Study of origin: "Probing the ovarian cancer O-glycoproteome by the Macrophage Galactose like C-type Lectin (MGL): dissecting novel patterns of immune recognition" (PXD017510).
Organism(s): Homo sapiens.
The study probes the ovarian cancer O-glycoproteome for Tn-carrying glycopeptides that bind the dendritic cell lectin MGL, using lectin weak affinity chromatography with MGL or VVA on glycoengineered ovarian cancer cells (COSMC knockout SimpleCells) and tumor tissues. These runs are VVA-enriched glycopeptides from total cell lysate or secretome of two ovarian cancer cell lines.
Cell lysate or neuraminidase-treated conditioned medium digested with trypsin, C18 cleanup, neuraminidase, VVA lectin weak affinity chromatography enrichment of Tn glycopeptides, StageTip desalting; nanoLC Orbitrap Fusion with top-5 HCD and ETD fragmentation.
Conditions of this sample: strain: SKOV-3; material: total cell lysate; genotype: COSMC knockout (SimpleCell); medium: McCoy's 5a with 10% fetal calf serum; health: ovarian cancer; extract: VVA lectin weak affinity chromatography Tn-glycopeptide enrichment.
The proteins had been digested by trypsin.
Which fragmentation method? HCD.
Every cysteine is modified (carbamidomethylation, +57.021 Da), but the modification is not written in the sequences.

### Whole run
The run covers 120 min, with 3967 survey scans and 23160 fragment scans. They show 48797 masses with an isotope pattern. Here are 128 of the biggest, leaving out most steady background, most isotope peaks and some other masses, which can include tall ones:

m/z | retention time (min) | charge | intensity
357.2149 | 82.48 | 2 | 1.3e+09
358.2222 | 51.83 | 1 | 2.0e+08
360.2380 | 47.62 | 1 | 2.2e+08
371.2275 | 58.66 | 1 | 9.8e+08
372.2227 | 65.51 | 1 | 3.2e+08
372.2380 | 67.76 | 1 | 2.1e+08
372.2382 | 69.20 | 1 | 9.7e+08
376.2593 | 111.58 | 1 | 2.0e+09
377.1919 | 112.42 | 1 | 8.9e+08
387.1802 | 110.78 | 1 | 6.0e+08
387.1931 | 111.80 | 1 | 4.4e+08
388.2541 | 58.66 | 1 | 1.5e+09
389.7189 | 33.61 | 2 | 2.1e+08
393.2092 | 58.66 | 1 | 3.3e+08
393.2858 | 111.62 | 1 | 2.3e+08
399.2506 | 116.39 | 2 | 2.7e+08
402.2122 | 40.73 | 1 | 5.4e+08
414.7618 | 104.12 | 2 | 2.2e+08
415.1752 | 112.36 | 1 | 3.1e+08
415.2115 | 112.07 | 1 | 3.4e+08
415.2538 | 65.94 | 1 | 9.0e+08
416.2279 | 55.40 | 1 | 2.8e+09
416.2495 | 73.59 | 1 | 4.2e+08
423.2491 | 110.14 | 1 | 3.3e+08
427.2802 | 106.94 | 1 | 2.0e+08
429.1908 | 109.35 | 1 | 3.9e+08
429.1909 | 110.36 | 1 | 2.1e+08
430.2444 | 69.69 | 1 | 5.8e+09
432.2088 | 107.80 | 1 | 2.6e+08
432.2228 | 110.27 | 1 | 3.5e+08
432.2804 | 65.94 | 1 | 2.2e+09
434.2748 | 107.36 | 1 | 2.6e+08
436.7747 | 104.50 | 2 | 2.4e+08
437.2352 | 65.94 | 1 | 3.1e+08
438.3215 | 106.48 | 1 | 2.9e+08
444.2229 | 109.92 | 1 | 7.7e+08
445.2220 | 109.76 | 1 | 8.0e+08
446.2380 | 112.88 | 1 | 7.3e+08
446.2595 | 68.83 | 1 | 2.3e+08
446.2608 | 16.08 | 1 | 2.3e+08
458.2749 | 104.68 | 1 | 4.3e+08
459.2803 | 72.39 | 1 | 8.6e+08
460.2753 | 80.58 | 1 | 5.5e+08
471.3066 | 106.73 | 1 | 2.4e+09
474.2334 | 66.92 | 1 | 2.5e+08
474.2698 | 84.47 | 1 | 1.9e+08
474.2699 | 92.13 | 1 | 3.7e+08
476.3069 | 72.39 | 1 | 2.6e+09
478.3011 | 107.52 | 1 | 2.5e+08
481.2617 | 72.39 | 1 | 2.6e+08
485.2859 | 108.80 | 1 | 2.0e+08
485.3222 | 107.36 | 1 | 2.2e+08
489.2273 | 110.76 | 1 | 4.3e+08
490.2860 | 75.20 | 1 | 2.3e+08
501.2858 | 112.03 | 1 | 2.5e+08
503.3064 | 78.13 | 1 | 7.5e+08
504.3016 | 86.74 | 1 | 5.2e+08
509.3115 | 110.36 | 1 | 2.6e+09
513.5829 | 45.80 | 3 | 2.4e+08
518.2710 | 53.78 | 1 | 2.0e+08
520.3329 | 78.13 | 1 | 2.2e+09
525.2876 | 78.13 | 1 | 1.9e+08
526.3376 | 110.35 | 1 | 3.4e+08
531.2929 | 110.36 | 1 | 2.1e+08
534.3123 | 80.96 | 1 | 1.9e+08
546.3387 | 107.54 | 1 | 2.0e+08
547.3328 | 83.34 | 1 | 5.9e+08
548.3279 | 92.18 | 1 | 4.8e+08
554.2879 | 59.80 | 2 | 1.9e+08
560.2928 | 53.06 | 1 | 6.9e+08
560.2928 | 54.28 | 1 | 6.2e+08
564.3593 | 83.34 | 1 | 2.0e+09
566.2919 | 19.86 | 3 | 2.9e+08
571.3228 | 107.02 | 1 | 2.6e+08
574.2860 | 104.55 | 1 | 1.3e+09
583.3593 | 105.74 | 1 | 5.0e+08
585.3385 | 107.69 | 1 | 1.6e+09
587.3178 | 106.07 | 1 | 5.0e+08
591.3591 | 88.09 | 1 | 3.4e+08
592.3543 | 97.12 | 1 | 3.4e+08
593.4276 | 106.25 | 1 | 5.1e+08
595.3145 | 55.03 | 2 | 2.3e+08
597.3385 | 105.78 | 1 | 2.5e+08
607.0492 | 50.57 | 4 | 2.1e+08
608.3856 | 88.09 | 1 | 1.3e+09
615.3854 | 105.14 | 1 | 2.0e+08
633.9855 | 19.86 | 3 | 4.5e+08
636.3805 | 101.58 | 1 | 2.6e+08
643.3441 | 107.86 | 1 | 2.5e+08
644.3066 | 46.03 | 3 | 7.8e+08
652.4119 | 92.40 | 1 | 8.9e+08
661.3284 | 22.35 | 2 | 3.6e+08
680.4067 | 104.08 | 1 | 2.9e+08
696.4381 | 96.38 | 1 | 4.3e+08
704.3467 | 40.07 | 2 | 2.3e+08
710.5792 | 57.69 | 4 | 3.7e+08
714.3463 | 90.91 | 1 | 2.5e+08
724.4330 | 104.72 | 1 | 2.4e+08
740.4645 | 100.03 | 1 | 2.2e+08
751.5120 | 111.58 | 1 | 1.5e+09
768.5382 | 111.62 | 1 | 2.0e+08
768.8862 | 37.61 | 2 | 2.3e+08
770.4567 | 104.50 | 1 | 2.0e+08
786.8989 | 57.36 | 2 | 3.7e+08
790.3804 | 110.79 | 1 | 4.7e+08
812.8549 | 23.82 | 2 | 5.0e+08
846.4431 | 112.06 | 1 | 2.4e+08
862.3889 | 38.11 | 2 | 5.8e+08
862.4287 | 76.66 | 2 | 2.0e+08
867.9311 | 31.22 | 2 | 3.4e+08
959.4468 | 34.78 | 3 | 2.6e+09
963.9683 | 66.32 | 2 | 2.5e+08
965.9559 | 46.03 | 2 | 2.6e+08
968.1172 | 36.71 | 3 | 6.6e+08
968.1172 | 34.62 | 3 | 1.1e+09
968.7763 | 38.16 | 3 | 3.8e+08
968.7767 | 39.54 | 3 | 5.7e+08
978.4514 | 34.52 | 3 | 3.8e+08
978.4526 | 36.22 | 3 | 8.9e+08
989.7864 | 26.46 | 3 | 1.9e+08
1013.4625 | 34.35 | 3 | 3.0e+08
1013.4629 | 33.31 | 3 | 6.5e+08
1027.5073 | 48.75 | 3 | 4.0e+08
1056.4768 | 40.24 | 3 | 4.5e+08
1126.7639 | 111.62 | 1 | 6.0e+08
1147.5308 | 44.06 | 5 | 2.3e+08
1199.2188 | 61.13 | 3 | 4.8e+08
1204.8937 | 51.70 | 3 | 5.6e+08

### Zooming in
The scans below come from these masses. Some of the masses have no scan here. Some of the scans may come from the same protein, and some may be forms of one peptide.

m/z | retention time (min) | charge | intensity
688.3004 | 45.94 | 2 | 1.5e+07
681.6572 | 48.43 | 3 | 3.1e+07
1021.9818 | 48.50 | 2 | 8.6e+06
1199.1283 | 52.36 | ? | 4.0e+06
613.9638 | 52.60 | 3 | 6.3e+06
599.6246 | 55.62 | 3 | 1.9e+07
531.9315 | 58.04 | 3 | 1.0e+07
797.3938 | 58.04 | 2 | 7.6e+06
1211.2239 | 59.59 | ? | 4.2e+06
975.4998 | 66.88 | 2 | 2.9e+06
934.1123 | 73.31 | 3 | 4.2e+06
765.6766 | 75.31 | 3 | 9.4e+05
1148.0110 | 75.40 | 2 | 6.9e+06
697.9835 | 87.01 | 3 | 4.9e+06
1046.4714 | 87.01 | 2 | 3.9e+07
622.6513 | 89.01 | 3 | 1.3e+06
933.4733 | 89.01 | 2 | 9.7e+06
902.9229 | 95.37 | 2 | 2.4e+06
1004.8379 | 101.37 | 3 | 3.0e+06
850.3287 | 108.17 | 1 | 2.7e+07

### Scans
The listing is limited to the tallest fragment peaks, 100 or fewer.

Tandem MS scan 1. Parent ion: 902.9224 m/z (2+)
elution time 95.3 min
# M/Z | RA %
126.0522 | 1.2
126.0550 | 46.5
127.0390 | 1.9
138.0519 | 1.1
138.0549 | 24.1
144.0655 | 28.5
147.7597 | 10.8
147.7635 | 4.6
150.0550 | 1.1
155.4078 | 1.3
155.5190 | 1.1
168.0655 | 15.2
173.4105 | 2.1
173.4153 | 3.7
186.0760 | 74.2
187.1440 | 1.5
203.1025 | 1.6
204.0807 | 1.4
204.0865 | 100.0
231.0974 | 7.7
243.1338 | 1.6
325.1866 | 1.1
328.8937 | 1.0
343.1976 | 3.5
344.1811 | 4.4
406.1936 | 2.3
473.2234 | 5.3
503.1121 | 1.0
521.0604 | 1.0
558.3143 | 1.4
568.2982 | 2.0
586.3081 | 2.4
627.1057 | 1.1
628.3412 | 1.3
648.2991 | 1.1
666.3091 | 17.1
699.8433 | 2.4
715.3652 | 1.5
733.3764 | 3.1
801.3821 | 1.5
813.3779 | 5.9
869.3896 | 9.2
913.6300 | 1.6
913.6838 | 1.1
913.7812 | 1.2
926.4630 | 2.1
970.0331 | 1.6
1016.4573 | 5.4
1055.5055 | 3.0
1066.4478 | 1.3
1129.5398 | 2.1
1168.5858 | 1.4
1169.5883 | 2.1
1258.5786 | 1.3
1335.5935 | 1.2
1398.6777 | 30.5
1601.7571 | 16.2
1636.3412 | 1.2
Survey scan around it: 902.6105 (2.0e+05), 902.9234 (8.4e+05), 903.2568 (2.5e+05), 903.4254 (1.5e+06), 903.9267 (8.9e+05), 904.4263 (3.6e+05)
Fragment matches: 406.1936 y4; 666.3091 y6; 813.3779 y7; 926.4630 y8; 1055.5055 y9; 1168.5858 y10; 231.0974 b2; 344.1811 b3; 473.2234 b4; 586.3081 b5; 733.3764 b6; 648.2991 y6-H2O; 568.2982 b5-H2O; 715.3652 b6-H2O; 203.1025 a2; 558.3143 a5; 138.0549 HexNAc fragment; 144.0655 HexNAc fragment; 168.0655 HexNAc-2H2O; 186.0760 HexNAc-H2O; 204.0865 HexNAc; 699.8433 Y0 2+; 801.3821 Y1 2+; 1398.6777 Y0; 1601.7571 Y1; 243.1338 EI internal
Potential peptides: {"TEIELFPYSGDK plus O-linked sugar of composition HexNAc2 (+406.159 Da), site not determined": "90%"}
Source protein: Versican core protein (VCAN, P13611)

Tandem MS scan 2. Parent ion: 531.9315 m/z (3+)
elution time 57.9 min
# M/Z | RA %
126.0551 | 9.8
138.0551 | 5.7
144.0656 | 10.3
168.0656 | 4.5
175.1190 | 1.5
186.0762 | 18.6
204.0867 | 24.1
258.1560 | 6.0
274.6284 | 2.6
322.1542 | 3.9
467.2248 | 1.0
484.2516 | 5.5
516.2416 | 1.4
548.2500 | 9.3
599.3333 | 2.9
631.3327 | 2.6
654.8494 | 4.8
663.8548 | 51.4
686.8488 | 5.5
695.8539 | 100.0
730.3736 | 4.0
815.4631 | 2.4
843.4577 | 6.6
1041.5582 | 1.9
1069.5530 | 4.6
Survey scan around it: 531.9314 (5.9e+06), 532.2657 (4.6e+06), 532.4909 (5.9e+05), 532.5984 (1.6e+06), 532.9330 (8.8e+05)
Fragment matches: 175.1190 y1; 322.1542 y2; 548.2500 y4; 274.6284 y4 2+; 631.3327 y10 2+; 516.2416 b4; 730.3736 b6; 843.4577 b7; 1069.5530 b9; 484.2516 y4-CH4SO; 599.3333 y10-CH4SO 2+; 258.1560 a2; 815.4631 a7; 1041.5582 a9; 138.0551 HexNAc fragment; 144.0656 HexNAc fragment; 168.0656 HexNAc-2H2O; 186.0762 HexNAc-H2O; 204.0867 HexNAc; 695.8539 Y0 2+
Potential peptides: {"ERTETLIPEM[Oxidation]R and O-linked sugar of composition HexNAc1 (+203.079 Da), position not fixed by the fragments": "90%"}
Source protein: Versican core protein (VCAN, P13611)

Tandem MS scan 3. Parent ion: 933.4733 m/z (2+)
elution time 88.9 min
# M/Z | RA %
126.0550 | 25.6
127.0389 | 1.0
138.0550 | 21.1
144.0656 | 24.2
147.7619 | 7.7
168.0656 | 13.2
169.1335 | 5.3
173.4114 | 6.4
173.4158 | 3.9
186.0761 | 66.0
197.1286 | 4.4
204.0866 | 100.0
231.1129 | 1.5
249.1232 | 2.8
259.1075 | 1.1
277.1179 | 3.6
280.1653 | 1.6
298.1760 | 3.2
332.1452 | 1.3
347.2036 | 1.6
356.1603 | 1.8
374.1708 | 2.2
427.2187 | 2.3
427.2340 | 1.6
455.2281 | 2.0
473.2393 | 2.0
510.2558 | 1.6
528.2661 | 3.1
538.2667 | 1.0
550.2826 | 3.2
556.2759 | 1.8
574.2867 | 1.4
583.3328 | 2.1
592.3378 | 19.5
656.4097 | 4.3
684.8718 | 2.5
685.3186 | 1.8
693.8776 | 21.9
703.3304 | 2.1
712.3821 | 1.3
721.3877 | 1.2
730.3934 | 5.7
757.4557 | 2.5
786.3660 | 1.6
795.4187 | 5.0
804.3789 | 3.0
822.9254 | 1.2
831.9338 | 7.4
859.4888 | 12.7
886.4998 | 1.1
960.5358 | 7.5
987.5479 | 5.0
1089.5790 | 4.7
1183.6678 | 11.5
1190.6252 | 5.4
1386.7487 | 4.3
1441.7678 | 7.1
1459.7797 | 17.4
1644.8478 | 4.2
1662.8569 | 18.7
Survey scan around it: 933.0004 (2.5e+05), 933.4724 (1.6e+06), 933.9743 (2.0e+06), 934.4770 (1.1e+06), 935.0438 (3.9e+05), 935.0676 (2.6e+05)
Fragment matches: 347.2036 y3; 656.4097 y6; 757.4557 y7; 886.4998 y8; 987.5479 y9; 1183.6678 y11; 592.3378 y11 2+; 277.1179 b2; 374.1708 b3; 473.2393 b4; 574.2867 b5; 703.3304 b6; 804.3789 b7; 583.3328 y11-H2O 2+; 259.1075 b2-H2O; 356.1603 b3-H2O; 455.2281 b4-H2O; 556.2759 b5-H2O; 685.3186 b6-H2O; 786.3660 b7-H2O; 249.1232 a2; 138.0550 HexNAc fragment; 144.0656 HexNAc fragment; 168.0656 HexNAc-2H2O; 186.0761 HexNAc-H2O; 204.0866 HexNAc; 730.3934 Y0 2+; 831.9338 Y1 2+; 1459.7797 Y0; 1662.8569 Y1; 169.1335 PV-CO internal; 197.1286 PV internal; 280.1653 PVT-H2O internal; 298.1760 PVT internal; 332.1452 TET internal; 427.2187 PVTE internal; 528.2661 PVTET internal
Potential peptides: {"EFPVTETPLVTAR with O-linked sugar of composition HexNAc2 (+406.159 Da); the site is not settled": "90%"}
Source protein: Versican core protein (VCAN, P13611)

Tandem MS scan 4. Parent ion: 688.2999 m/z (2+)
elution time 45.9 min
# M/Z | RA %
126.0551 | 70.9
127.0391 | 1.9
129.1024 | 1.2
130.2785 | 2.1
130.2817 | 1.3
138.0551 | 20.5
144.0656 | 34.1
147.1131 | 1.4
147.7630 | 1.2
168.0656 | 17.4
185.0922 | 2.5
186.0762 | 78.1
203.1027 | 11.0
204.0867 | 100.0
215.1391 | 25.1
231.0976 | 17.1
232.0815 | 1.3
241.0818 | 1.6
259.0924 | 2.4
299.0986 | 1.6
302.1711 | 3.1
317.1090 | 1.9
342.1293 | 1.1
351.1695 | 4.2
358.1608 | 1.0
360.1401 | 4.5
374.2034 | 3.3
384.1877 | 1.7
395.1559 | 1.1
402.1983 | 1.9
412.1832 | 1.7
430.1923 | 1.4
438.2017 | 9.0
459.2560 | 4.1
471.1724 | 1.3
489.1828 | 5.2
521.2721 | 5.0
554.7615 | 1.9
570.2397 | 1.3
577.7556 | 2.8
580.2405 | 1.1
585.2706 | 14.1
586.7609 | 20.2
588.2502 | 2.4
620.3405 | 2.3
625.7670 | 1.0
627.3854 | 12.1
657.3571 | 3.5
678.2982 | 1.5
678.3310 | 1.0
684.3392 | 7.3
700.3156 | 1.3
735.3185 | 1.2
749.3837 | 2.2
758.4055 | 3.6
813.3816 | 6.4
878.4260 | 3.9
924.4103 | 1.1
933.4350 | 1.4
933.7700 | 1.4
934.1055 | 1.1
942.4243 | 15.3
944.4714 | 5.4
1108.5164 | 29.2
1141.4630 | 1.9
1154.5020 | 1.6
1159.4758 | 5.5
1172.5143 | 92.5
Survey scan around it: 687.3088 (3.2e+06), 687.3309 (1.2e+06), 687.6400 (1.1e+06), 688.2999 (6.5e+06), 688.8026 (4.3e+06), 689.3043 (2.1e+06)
Fragment matches: 147.1131 y1; 351.1695 y3; 438.2017 y4; 585.2706 y5; 684.3392 y6; 813.3816 y7; 942.4243 y8; 231.0976 b2; 360.1401 b3; 489.1828 b4; 588.2502 b5; 735.3185 b6; 129.1024 y1-H2O; 374.2034 y4-CH4SO; 521.2721 y5-CH4SO; 620.3405 y6-CH4SO; 749.3837 y7-CH4SO; 878.4260 y8-CH4SO; 924.4103 y8-H2O; 342.1293 b3-H2O; 471.1724 b4-H2O; 570.2397 b5-H2O; 203.1027 a2; 138.0551 HexNAc fragment; 144.0656 HexNAc fragment; 168.0656 HexNAc-2H2O; 186.0762 HexNAc-H2O; 204.0867 HexNAc; 586.7609 Y0 2+; 1172.5143 Y0; 241.0818 EE-H2O internal; 259.0924 EE internal; 358.1608 EEV internal
Potential peptides: {"TEEEVFSGM[Oxidation]K, carrying O-linked sugar of composition HexNAc1 (+203.079 Da) at an undetermined site": "90%"}
Source protein: Versican core protein (VCAN, P13611)

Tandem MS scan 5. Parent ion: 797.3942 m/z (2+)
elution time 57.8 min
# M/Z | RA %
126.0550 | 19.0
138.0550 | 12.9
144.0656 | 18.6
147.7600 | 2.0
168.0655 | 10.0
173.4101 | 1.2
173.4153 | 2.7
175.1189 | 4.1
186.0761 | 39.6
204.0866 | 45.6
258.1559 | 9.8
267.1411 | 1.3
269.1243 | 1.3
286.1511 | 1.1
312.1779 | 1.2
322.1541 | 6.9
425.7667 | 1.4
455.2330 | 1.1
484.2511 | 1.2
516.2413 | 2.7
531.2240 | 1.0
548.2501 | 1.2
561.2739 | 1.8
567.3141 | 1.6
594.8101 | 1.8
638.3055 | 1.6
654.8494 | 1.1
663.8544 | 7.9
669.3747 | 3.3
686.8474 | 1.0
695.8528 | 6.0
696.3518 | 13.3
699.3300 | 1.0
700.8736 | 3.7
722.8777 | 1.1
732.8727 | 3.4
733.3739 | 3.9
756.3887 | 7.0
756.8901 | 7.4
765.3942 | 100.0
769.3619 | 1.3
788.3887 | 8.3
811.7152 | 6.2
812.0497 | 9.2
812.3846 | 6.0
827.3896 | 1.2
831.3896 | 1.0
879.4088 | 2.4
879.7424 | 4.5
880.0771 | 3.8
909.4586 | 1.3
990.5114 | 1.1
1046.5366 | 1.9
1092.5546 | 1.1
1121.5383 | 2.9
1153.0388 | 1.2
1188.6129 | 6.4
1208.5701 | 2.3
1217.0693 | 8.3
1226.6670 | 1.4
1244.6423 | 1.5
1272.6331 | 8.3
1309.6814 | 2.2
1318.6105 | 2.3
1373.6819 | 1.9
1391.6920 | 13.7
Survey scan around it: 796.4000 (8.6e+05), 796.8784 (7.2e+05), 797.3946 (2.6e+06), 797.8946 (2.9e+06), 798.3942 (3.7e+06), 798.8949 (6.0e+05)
Fragment matches: 175.1189 y1; 322.1541 y2; 548.2501 y4; 286.1511 b2; 516.2413 b4; 484.2511 y4-CH4SO; 531.2240 y4-NH3; 269.1243 b2-NH3; 258.1559 a2; 138.0550 HexNAc fragment; 144.0656 HexNAc fragment; 168.0655 HexNAc-2H2O; 186.0761 HexNAc-H2O; 204.0866 HexNAc; 695.8528 Y0 2+; 765.3942 precursor-CH4SO 2+
Potential peptides: {"ERTETLIPEM[Oxidation]R and O-linked sugar of composition HexNAc1 (+203.079 Da), position not fixed by the fragments": "90%"}
Source protein: Versican core protein (VCAN, P13611)

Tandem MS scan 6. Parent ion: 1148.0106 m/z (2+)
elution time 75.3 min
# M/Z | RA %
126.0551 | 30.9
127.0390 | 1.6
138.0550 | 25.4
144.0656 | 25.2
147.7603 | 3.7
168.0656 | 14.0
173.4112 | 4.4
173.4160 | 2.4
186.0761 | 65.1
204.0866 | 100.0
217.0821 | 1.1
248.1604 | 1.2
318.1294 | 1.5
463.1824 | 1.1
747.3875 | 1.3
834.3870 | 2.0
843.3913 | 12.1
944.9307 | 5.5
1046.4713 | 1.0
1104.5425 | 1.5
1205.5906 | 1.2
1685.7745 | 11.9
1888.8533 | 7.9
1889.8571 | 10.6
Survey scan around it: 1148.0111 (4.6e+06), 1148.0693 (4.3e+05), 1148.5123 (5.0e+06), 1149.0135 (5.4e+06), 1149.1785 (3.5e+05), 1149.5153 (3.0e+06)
Fragment matches: 248.1604 y2; 747.3875 y6; 1104.5425 y9; 1205.5906 y10; 217.0821 b2; 318.1294 b3; 463.1824 b4-H2O; 138.0550 HexNAc fragment; 144.0656 HexNAc fragment; 168.0656 HexNAc-2H2O; 186.0761 HexNAc-H2O; 204.0866 HexNAc; 843.3913 Y0 2+; 944.9307 Y1 2+; 1685.7745 Y0; 1888.8533 Y1; 1889.8571 Y1 13C
Potential peptides: {"TDTYTDEIQEEITK plus O-linked sugar of composition HexNAc3 (+609.238 Da), site not determined": "90%"}
Source protein: Versican core protein (VCAN, P13611)

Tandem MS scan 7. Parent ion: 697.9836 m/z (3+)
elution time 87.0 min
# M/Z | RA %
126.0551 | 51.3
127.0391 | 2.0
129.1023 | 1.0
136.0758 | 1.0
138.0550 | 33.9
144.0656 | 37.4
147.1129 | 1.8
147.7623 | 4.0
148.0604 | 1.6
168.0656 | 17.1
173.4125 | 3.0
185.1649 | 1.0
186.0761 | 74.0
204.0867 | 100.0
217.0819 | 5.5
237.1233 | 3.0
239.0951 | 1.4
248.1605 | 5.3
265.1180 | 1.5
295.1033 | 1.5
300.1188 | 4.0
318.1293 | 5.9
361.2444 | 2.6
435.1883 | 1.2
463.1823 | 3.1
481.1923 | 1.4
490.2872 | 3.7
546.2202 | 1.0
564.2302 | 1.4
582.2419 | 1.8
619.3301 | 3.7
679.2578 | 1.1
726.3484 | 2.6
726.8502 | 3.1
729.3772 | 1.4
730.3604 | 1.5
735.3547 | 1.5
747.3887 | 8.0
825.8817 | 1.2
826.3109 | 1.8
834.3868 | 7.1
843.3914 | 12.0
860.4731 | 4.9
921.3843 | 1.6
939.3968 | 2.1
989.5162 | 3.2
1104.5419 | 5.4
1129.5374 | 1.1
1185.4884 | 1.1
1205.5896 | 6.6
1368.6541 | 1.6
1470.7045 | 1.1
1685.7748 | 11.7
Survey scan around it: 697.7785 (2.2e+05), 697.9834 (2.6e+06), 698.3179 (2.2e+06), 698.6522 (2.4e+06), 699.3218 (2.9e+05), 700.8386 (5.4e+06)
Fragment matches: 147.1129 y1; 248.1605 y2; 361.2444 y3; 490.2872 y4; 619.3301 y5; 747.3887 y6; 860.4731 y7; 989.5162 y8; 1104.5419 y9; 1205.5896 y10; 1368.6541 y11; 735.3547 y12 2+; 217.0819 b2; 318.1293 b3; 481.1923 b4; 582.2419 b5; 826.3109 b7; 939.3968 b8; 129.1023 y1-H2O; 729.3772 y6-H2O; 730.3604 y6-NH3; 726.3484 y12-H2O 2+; 300.1188 b3-H2O; 463.1823 b4-H2O; 564.2302 b5-H2O; 679.2578 b6-H2O; 921.3843 b8-H2O; 138.0550 HexNAc fragment; 144.0656 HexNAc fragment; 168.0656 HexNAc-2H2O; 186.0761 HexNAc-H2O; 204.0867 HexNAc; 843.3914 Y0 2+; 1685.7748 Y0; 237.1233 TY-CO internal; 265.1180 TY internal; 136.0758 imm Y; 726.8502 y12-H2O 2+ 13C
Potential peptides: {"TDTYTDEIQEEITK with O-linked sugar of composition HexNAc2 (+406.159 Da) (unlocalised)": "90%"}
Source protein: Versican core protein (VCAN, P13611)

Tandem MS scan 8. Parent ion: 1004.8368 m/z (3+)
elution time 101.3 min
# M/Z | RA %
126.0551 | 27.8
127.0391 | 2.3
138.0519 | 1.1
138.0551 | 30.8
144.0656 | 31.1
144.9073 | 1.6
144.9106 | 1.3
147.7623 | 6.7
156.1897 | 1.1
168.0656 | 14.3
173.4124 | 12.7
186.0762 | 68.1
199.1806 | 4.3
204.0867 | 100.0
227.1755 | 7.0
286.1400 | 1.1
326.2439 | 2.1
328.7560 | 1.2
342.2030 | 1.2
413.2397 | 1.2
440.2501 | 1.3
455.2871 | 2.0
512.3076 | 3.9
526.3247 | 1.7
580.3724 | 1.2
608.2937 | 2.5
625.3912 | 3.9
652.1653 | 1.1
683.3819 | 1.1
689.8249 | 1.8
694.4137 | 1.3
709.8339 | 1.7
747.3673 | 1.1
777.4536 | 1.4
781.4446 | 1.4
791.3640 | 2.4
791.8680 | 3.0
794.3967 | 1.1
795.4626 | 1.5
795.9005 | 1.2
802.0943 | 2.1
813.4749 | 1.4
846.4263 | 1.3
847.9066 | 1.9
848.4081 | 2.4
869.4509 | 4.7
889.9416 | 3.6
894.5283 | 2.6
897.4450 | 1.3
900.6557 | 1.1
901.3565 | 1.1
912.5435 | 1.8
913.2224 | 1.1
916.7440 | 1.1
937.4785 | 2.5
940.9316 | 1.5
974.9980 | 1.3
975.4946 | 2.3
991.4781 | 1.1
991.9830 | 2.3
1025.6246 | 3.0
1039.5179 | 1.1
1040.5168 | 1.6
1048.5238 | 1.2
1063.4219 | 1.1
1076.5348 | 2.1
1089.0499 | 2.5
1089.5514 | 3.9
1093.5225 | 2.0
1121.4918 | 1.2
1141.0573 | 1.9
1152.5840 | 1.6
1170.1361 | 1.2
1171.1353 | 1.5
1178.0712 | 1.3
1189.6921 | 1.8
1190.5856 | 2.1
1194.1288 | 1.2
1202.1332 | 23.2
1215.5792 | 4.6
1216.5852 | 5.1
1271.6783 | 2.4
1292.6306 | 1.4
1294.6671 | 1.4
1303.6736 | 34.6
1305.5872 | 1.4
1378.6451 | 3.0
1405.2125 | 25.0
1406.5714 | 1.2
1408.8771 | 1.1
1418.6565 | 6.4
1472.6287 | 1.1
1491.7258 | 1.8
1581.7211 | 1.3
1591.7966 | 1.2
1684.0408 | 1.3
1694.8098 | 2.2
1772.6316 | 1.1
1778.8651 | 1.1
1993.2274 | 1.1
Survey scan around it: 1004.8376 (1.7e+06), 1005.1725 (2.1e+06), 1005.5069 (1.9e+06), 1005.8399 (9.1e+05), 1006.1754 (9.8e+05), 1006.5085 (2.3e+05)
Fragment matches: 1215.5792 y10; 608.2937 y10 2+; 1378.6451 y11; 689.8249 y11 2+; 1491.7258 y12; 795.9005 y13 2+; 846.4263 y14 2+; 1778.8651 y15; 889.9416 y15 2+; 974.9980 y17 2+; 1039.5179 y18 2+; 1089.0499 y19 2+; 227.1755 b2; 326.2439 b3; 455.2871 b4; 512.3076 b5; 625.3912 b6; 813.4749 b8; 912.5435 b9; 1025.6246 b10; 937.4785 y16-H2O 2+; 694.4137 b7-H2O; 795.4626 b8-H2O; 894.5283 b9-H2O; 199.1806 a2; 138.0551 HexNAc fragment; 144.0656 HexNAc fragment; 168.0656 HexNAc-2H2O; 186.0762 HexNAc-H2O; 204.0867 HexNAc; 869.4509 Y1 3+; 1202.1332 Y0 2+; 1303.6736 Y1 2+; 286.1400 VEG internal; 342.2030 LVE internal; 975.4946 y17 2+ 13C; 1089.5514 y19 2+ 13C; 1216.5852 y10 13C
Potential peptides: {"ILVEGISTVIYPSLQTEM[Oxidation]THR, carrying O-linked sugar of composition HexNAc3 (+609.238 Da) at an undetermined site": "90%"}
Source protein: Versican core protein (VCAN, P13611)

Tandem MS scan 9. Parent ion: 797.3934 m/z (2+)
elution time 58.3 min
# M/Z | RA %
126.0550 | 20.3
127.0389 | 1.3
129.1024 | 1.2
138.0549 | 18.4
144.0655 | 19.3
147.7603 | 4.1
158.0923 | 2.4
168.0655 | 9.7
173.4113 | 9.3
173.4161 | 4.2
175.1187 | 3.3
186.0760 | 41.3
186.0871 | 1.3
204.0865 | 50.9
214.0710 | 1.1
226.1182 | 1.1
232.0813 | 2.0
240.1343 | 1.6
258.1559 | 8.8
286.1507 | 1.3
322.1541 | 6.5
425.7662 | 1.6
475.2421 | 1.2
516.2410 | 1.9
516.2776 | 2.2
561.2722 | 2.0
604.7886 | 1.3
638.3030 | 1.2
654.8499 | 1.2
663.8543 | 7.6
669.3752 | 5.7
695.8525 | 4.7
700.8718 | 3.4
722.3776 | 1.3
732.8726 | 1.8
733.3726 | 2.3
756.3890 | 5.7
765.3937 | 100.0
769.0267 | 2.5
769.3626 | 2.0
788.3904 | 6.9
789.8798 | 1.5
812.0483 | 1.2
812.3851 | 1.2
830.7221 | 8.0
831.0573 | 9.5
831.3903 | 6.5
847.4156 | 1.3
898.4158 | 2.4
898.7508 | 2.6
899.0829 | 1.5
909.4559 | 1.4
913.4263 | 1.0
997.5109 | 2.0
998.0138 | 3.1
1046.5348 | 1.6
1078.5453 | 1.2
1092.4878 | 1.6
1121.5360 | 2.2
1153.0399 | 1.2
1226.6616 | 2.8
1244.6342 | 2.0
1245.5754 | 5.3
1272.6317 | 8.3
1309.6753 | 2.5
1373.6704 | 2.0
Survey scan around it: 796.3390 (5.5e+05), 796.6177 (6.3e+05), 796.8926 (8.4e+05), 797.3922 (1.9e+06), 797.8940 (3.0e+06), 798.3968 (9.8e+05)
Fragment matches: 175.1187 y1; 322.1541 y2; 286.1507 b2; 516.2410 b4; 158.0923 y1-NH3; 1244.6342 y10-NH3; 258.1559 a2; 138.0549 HexNAc fragment; 144.0655 HexNAc fragment; 168.0655 HexNAc-2H2O; 186.0760 HexNAc-H2O; 204.0865 HexNAc; 695.8525 Y0 2+; 765.3937 precursor-CH4SO 2+
Potential peptides: {"ERTETLIPEM[Oxidation]R plus O-linked sugar of composition HexNAc1 (+203.079 Da), site not determined": "90%"}
Source protein: Versican core protein (VCAN, P13611)

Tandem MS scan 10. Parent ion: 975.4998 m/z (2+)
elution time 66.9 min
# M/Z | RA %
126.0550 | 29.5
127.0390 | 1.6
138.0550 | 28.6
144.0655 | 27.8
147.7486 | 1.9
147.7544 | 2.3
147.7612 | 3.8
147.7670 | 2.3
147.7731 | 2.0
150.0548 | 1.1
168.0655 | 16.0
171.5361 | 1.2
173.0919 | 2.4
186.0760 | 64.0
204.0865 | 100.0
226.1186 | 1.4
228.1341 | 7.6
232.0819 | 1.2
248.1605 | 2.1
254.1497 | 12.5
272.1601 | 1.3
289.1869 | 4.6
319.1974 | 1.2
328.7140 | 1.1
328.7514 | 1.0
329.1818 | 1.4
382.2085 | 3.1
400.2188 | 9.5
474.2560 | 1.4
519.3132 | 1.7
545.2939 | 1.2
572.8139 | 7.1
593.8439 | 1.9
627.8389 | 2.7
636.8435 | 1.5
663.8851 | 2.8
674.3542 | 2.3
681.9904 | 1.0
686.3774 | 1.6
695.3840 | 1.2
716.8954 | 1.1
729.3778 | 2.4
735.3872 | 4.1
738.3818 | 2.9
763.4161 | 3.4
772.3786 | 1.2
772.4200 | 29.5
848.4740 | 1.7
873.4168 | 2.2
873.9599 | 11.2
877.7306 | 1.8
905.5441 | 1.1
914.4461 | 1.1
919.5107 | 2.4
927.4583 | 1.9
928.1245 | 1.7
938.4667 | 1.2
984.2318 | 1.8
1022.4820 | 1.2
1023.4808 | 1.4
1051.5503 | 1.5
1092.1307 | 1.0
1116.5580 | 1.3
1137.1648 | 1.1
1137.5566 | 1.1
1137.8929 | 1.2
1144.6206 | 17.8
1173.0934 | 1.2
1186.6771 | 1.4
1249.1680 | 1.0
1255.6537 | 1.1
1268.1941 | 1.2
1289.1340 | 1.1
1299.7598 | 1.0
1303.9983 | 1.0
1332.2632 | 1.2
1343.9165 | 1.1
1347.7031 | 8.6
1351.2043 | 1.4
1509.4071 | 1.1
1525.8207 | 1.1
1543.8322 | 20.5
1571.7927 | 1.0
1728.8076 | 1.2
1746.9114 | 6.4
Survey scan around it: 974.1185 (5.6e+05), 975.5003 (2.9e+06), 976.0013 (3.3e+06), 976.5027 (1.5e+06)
Fragment matches: 248.1605 y2; 319.1974 y3; 519.3132 y5; 735.3872 y7; 848.4740 y8; 919.5107 y9; 1144.6206 y11; 572.8139 y11 2+; 636.8435 y12 2+; 686.3774 y13 2+; 173.0919 b2; 272.1601 b3; 400.2188 b4; 1255.6537 y12-NH3; 627.8389 y12-H2O 2+; 254.1497 b3-H2O; 382.2085 b4-H2O; 138.0550 HexNAc fragment; 144.0655 HexNAc fragment; 168.0655 HexNAc-2H2O; 186.0760 HexNAc-H2O; 204.0865 HexNAc; 772.4200 Y0 2+; 873.9599 Y1 2+; 1543.8322 Y0; 1746.9114 Y1; 226.1186 QP internal; 228.1341 VQ internal; 329.1818 TVQ internal
Potential peptides: {"ATVQPQAITDSLATK + O-linked sugar of composition HexNAc2 (+406.159 Da) (site open)": "90%"}
Source protein: Versican core protein (VCAN, P13611)

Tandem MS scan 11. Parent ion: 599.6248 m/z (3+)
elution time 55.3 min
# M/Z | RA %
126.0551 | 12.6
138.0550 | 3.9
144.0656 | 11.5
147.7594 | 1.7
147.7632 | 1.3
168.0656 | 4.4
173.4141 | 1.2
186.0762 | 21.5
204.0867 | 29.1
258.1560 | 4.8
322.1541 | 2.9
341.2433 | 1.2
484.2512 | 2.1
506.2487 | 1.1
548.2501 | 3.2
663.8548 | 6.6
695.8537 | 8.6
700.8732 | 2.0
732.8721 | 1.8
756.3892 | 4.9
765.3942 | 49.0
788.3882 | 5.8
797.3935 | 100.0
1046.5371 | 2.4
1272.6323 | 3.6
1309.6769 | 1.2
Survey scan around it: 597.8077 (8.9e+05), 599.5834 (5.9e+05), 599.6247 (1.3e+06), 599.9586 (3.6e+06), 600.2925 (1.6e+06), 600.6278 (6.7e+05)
Fragment matches: -
Potential peptides: none found

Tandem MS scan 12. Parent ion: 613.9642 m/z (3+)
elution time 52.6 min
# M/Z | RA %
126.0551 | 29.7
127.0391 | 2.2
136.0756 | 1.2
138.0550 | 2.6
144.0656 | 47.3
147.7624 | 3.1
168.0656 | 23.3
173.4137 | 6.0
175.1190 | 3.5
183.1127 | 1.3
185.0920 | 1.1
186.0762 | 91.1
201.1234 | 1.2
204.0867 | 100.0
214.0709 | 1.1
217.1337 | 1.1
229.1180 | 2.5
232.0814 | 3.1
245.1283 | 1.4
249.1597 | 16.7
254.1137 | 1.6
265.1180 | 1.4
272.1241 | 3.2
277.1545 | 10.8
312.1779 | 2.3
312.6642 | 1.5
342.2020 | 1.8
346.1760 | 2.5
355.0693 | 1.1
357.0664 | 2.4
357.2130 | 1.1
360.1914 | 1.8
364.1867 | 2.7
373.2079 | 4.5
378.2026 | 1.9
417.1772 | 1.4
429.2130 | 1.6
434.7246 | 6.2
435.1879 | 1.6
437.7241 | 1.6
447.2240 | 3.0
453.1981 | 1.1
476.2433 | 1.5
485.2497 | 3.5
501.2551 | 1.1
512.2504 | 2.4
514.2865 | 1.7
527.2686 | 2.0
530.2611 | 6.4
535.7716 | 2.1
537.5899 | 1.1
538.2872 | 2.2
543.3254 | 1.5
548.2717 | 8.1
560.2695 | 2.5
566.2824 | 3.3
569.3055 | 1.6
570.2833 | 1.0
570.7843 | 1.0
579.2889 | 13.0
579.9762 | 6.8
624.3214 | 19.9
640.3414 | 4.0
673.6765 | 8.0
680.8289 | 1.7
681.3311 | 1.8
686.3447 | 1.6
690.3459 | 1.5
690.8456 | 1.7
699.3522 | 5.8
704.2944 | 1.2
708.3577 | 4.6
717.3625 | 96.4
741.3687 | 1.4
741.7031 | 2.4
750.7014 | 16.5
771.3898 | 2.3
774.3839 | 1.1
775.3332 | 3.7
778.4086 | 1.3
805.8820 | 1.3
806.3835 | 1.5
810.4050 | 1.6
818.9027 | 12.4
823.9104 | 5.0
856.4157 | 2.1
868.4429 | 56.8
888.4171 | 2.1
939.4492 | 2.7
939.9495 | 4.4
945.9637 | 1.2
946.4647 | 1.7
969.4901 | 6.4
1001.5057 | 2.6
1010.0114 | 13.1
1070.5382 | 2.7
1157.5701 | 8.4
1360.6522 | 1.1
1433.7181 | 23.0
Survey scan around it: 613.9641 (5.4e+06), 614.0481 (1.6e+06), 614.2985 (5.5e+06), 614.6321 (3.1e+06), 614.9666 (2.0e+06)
Fragment matches: -
Potential peptides: no peptide assigned

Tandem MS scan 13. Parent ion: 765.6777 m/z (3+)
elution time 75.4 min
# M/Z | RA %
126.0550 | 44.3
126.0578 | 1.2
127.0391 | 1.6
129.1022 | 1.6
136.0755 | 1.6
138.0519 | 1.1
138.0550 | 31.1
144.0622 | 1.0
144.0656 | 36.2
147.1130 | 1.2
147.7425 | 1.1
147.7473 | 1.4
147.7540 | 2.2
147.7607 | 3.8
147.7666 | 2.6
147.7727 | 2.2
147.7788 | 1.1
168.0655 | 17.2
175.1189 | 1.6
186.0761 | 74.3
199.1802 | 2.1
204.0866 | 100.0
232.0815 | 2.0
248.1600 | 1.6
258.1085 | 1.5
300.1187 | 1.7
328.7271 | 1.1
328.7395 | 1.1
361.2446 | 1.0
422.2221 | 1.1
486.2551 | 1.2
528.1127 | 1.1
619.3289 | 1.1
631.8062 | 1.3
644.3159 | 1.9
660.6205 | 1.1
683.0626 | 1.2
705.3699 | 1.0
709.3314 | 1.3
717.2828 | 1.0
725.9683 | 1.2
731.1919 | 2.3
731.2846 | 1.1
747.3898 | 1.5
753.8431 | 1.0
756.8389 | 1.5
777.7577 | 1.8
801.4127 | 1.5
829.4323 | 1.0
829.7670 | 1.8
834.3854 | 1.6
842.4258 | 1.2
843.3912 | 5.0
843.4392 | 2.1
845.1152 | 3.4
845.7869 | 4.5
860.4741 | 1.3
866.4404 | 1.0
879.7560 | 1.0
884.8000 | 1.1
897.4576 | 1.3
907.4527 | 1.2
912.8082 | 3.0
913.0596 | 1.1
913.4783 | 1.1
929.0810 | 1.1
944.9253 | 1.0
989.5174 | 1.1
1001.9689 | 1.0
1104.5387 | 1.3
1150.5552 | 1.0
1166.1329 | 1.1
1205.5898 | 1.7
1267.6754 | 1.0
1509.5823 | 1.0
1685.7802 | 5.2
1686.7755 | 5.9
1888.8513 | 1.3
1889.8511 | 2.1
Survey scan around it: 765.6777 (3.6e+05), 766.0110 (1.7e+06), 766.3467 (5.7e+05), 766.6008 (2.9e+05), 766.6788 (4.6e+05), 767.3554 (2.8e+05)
Fragment matches: 147.1130 y1; 248.1600 y2; 361.2446 y3; 619.3289 y5; 747.3898 y6; 860.4741 y7; 989.5174 y8; 1104.5387 y9; 1205.5898 y10; 129.1022 y1-H2O; 843.4392 y7-NH3; 422.2221 y7-NH3 2+; 486.2551 y8-H2O 2+; 300.1187 b3-H2O; 138.0550 HexNAc fragment; 144.0656 HexNAc fragment; 168.0655 HexNAc-2H2O; 186.0761 HexNAc-H2O; 204.0866 HexNAc; 843.3912 Y0 2+; 944.9253 Y1 2+; 1685.7802 Y0; 1888.8513 Y1; 258.1085 QE internal; 136.0755 imm Y; 1686.7755 Y0 13C; 1889.8511 Y1 13C
Potential peptides: {"TDTYTDEIQEEITK, carrying O-linked sugar of composition HexNAc3 (+609.238 Da) at an undetermined site": "90%"}
Source protein: Versican core protein (VCAN, P13611)

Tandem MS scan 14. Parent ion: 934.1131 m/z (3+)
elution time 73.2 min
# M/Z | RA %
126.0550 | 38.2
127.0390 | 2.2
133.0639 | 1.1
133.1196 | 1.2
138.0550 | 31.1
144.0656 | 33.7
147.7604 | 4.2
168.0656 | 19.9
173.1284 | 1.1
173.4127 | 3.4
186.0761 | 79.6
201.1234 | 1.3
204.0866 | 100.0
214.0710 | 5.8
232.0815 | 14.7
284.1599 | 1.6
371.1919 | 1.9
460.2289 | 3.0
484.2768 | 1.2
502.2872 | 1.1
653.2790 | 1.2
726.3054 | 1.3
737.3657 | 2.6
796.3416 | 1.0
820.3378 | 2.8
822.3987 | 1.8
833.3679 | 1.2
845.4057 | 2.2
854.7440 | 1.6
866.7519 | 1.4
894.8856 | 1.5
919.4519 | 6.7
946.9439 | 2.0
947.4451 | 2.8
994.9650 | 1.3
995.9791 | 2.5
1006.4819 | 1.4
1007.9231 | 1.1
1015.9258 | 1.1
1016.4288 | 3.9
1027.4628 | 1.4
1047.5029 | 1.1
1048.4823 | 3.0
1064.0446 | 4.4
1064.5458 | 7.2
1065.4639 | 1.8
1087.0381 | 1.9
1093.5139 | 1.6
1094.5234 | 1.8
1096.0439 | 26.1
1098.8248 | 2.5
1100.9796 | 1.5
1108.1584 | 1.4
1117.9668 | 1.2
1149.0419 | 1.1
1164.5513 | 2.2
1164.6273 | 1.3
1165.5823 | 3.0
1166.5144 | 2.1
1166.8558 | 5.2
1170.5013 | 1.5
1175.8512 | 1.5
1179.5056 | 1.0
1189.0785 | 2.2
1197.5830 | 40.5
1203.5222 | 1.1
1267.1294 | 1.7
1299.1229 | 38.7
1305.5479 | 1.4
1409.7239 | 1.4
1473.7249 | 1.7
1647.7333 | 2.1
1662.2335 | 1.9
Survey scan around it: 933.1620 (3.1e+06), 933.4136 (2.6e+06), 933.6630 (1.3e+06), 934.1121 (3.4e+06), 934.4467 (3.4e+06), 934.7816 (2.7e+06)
Fragment matches: -
Potential peptides: unidentified

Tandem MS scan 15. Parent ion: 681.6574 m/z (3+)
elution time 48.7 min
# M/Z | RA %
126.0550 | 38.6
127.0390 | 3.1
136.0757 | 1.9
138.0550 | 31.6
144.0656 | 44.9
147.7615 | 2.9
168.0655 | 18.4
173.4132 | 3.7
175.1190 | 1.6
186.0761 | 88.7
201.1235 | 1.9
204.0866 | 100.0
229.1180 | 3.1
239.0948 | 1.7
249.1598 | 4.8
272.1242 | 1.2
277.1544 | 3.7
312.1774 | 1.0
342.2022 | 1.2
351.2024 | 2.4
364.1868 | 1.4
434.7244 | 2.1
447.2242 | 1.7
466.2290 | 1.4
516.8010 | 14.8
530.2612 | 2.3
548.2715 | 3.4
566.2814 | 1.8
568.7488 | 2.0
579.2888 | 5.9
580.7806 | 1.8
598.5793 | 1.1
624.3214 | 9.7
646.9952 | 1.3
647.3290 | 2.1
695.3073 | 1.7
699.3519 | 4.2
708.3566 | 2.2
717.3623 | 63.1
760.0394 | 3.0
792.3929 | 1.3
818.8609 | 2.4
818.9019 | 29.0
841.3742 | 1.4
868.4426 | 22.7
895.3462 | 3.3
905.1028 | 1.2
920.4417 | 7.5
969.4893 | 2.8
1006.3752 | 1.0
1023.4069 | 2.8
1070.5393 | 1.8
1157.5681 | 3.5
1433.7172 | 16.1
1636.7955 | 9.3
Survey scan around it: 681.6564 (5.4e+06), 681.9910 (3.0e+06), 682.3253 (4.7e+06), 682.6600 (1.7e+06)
Fragment matches: 175.1190 y1; 312.1774 y2; 624.3214 y5; 868.4426 y7; 434.7244 y7 2+; 969.4893 y8; 1070.5393 y9; 1157.5681 y10; 579.2888 y10 2+; 277.1544 b2; 364.1868 b3; 566.2814 b5; 447.2242 b4-H2O; 548.2715 b5-H2O; 792.3929 b7-H2O; 249.1598 a2; 138.0550 HexNAc fragment; 144.0656 HexNAc fragment; 168.0655 HexNAc-2H2O; 186.0761 HexNAc-H2O; 204.0866 HexNAc; 717.3623 Y0 2+; 818.9019 Y1 2+; 1433.7172 Y0; 1636.7955 Y1; 201.1235 LS internal; 136.0757 imm Y
Potential peptides: {"YLSTTPFPSQHR with O-linked sugar of composition HexNAc3 (+609.238 Da); the site is not settled": "90%"}
Source protein: Versican core protein (VCAN, P13611)

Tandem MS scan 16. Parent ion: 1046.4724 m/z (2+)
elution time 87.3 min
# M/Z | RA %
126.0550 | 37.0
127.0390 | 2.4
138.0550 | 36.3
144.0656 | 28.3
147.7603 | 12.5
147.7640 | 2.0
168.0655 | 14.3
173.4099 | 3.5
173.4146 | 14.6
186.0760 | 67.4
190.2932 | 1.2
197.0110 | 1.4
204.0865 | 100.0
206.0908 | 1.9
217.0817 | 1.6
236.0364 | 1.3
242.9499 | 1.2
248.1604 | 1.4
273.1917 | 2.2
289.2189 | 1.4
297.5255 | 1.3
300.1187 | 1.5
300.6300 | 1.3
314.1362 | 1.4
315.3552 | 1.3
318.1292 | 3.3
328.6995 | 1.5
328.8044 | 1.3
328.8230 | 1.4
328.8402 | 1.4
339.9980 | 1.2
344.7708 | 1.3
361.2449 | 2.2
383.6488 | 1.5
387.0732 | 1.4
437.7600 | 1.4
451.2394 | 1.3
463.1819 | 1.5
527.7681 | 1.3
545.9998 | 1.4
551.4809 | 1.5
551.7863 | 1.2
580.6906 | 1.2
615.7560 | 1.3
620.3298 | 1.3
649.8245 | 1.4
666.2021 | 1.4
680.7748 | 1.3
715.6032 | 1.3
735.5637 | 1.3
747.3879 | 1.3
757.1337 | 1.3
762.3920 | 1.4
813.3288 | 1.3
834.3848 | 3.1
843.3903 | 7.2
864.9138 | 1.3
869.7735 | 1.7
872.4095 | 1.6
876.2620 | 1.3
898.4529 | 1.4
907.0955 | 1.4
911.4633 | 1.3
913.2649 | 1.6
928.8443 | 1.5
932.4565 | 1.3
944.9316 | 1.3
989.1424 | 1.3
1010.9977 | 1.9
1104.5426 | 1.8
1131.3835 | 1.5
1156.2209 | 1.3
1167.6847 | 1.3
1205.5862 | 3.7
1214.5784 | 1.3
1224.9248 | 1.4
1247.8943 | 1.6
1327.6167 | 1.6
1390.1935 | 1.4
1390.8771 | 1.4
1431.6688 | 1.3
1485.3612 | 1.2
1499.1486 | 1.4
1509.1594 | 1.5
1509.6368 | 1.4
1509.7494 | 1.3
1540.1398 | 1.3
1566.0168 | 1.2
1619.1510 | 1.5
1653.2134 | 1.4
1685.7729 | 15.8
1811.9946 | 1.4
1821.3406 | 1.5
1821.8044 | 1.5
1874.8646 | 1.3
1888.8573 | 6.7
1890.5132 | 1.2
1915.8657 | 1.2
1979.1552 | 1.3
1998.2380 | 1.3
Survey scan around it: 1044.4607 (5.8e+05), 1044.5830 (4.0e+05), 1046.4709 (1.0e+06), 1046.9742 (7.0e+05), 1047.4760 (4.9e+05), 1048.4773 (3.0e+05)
Fragment matches: 248.1604 y2; 361.2449 y3; 747.3879 y6; 1104.5426 y9; 1205.5862 y10; 217.0817 b2; 318.1292 b3; 300.1187 b3-H2O; 463.1819 b4-H2O; 138.0550 HexNAc fragment; 144.0656 HexNAc fragment; 168.0655 HexNAc-2H2O; 186.0760 HexNAc-H2O; 204.0865 HexNAc; 843.3903 Y0 2+; 944.9316 Y1 2+; 1685.7729 Y0; 1888.8573 Y1
Potential peptides: {"TDTYTDEIQEEITK plus O-linked sugar of composition HexNAc2 (+406.159 Da), site not determined": "90%"}
Source protein: Versican core protein (VCAN, P13611)

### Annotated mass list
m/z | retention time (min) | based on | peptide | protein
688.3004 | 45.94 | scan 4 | TEEEVFSGM[Oxidation]K and O-linked sugar of composition HexNAc1 (+203.079 Da), position not fixed by the fragments | VCAN
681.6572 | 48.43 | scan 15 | YLSTTPFPSQHR plus O-linked sugar of composition HexNAc3 (+609.238 Da), site not determined | VCAN
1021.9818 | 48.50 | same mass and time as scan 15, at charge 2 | YLSTTPFPSQHR, carrying O-linked sugar of composition HexNAc3 (+609.238 Da) at an undetermined site | VCAN
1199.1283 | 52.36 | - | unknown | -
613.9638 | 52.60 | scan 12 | unknown | -
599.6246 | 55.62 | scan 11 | unknown | -
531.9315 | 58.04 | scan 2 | ERTETLIPEM[Oxidation]R + O-linked sugar of composition HexNAc1 (+203.079 Da) (site open) | VCAN
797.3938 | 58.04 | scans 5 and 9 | ERTETLIPEM[Oxidation]R with O-linked sugar of composition HexNAc1 (+203.079 Da) (unlocalised) | VCAN
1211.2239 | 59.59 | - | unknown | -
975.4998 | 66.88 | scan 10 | ATVQPQAITDSLATK with O-linked sugar of composition HexNAc2 (+406.159 Da); the site is not settled | VCAN
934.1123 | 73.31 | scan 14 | unknown | -
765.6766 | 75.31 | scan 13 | TDTYTDEIQEEITK plus O-linked sugar of composition HexNAc3 (+609.238 Da), site not determined | VCAN
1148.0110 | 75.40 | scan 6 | TDTYTDEIQEEITK and O-linked sugar of composition HexNAc3 (+609.238 Da), position not fixed by the fragments | VCAN
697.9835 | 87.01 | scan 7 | TDTYTDEIQEEITK and O-linked sugar of composition HexNAc2 (+406.159 Da), position not fixed by the fragments | VCAN
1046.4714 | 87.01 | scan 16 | TDTYTDEIQEEITK, carrying O-linked sugar of composition HexNAc2 (+406.159 Da) at an undetermined site | VCAN
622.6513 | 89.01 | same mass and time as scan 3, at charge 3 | EFPVTETPLVTAR with O-linked sugar of composition HexNAc2 (+406.159 Da) (unlocalised) | VCAN
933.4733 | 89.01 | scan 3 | EFPVTETPLVTAR with O-linked sugar of composition HexNAc2 (+406.159 Da) (unlocalised) | VCAN
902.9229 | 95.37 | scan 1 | TEIELFPYSGDK with O-linked sugar of composition HexNAc2 (+406.159 Da) (unlocalised) | VCAN
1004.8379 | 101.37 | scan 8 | ILVEGISTVIYPSLQTEM[Oxidation]THR with O-linked sugar of composition HexNAc3 (+609.238 Da) (unlocalised) | VCAN
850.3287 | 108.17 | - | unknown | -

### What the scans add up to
- Scans 1, 2, 3, 4, 5, 6, 7, 8, 9, 10, 13, 15 and 16: 8 peptides of Versican core protein (VCAN, P13611). These scans cover residues 408-422, 512-524, 639-683, 685-709 and 716-725 of its 3396 residues.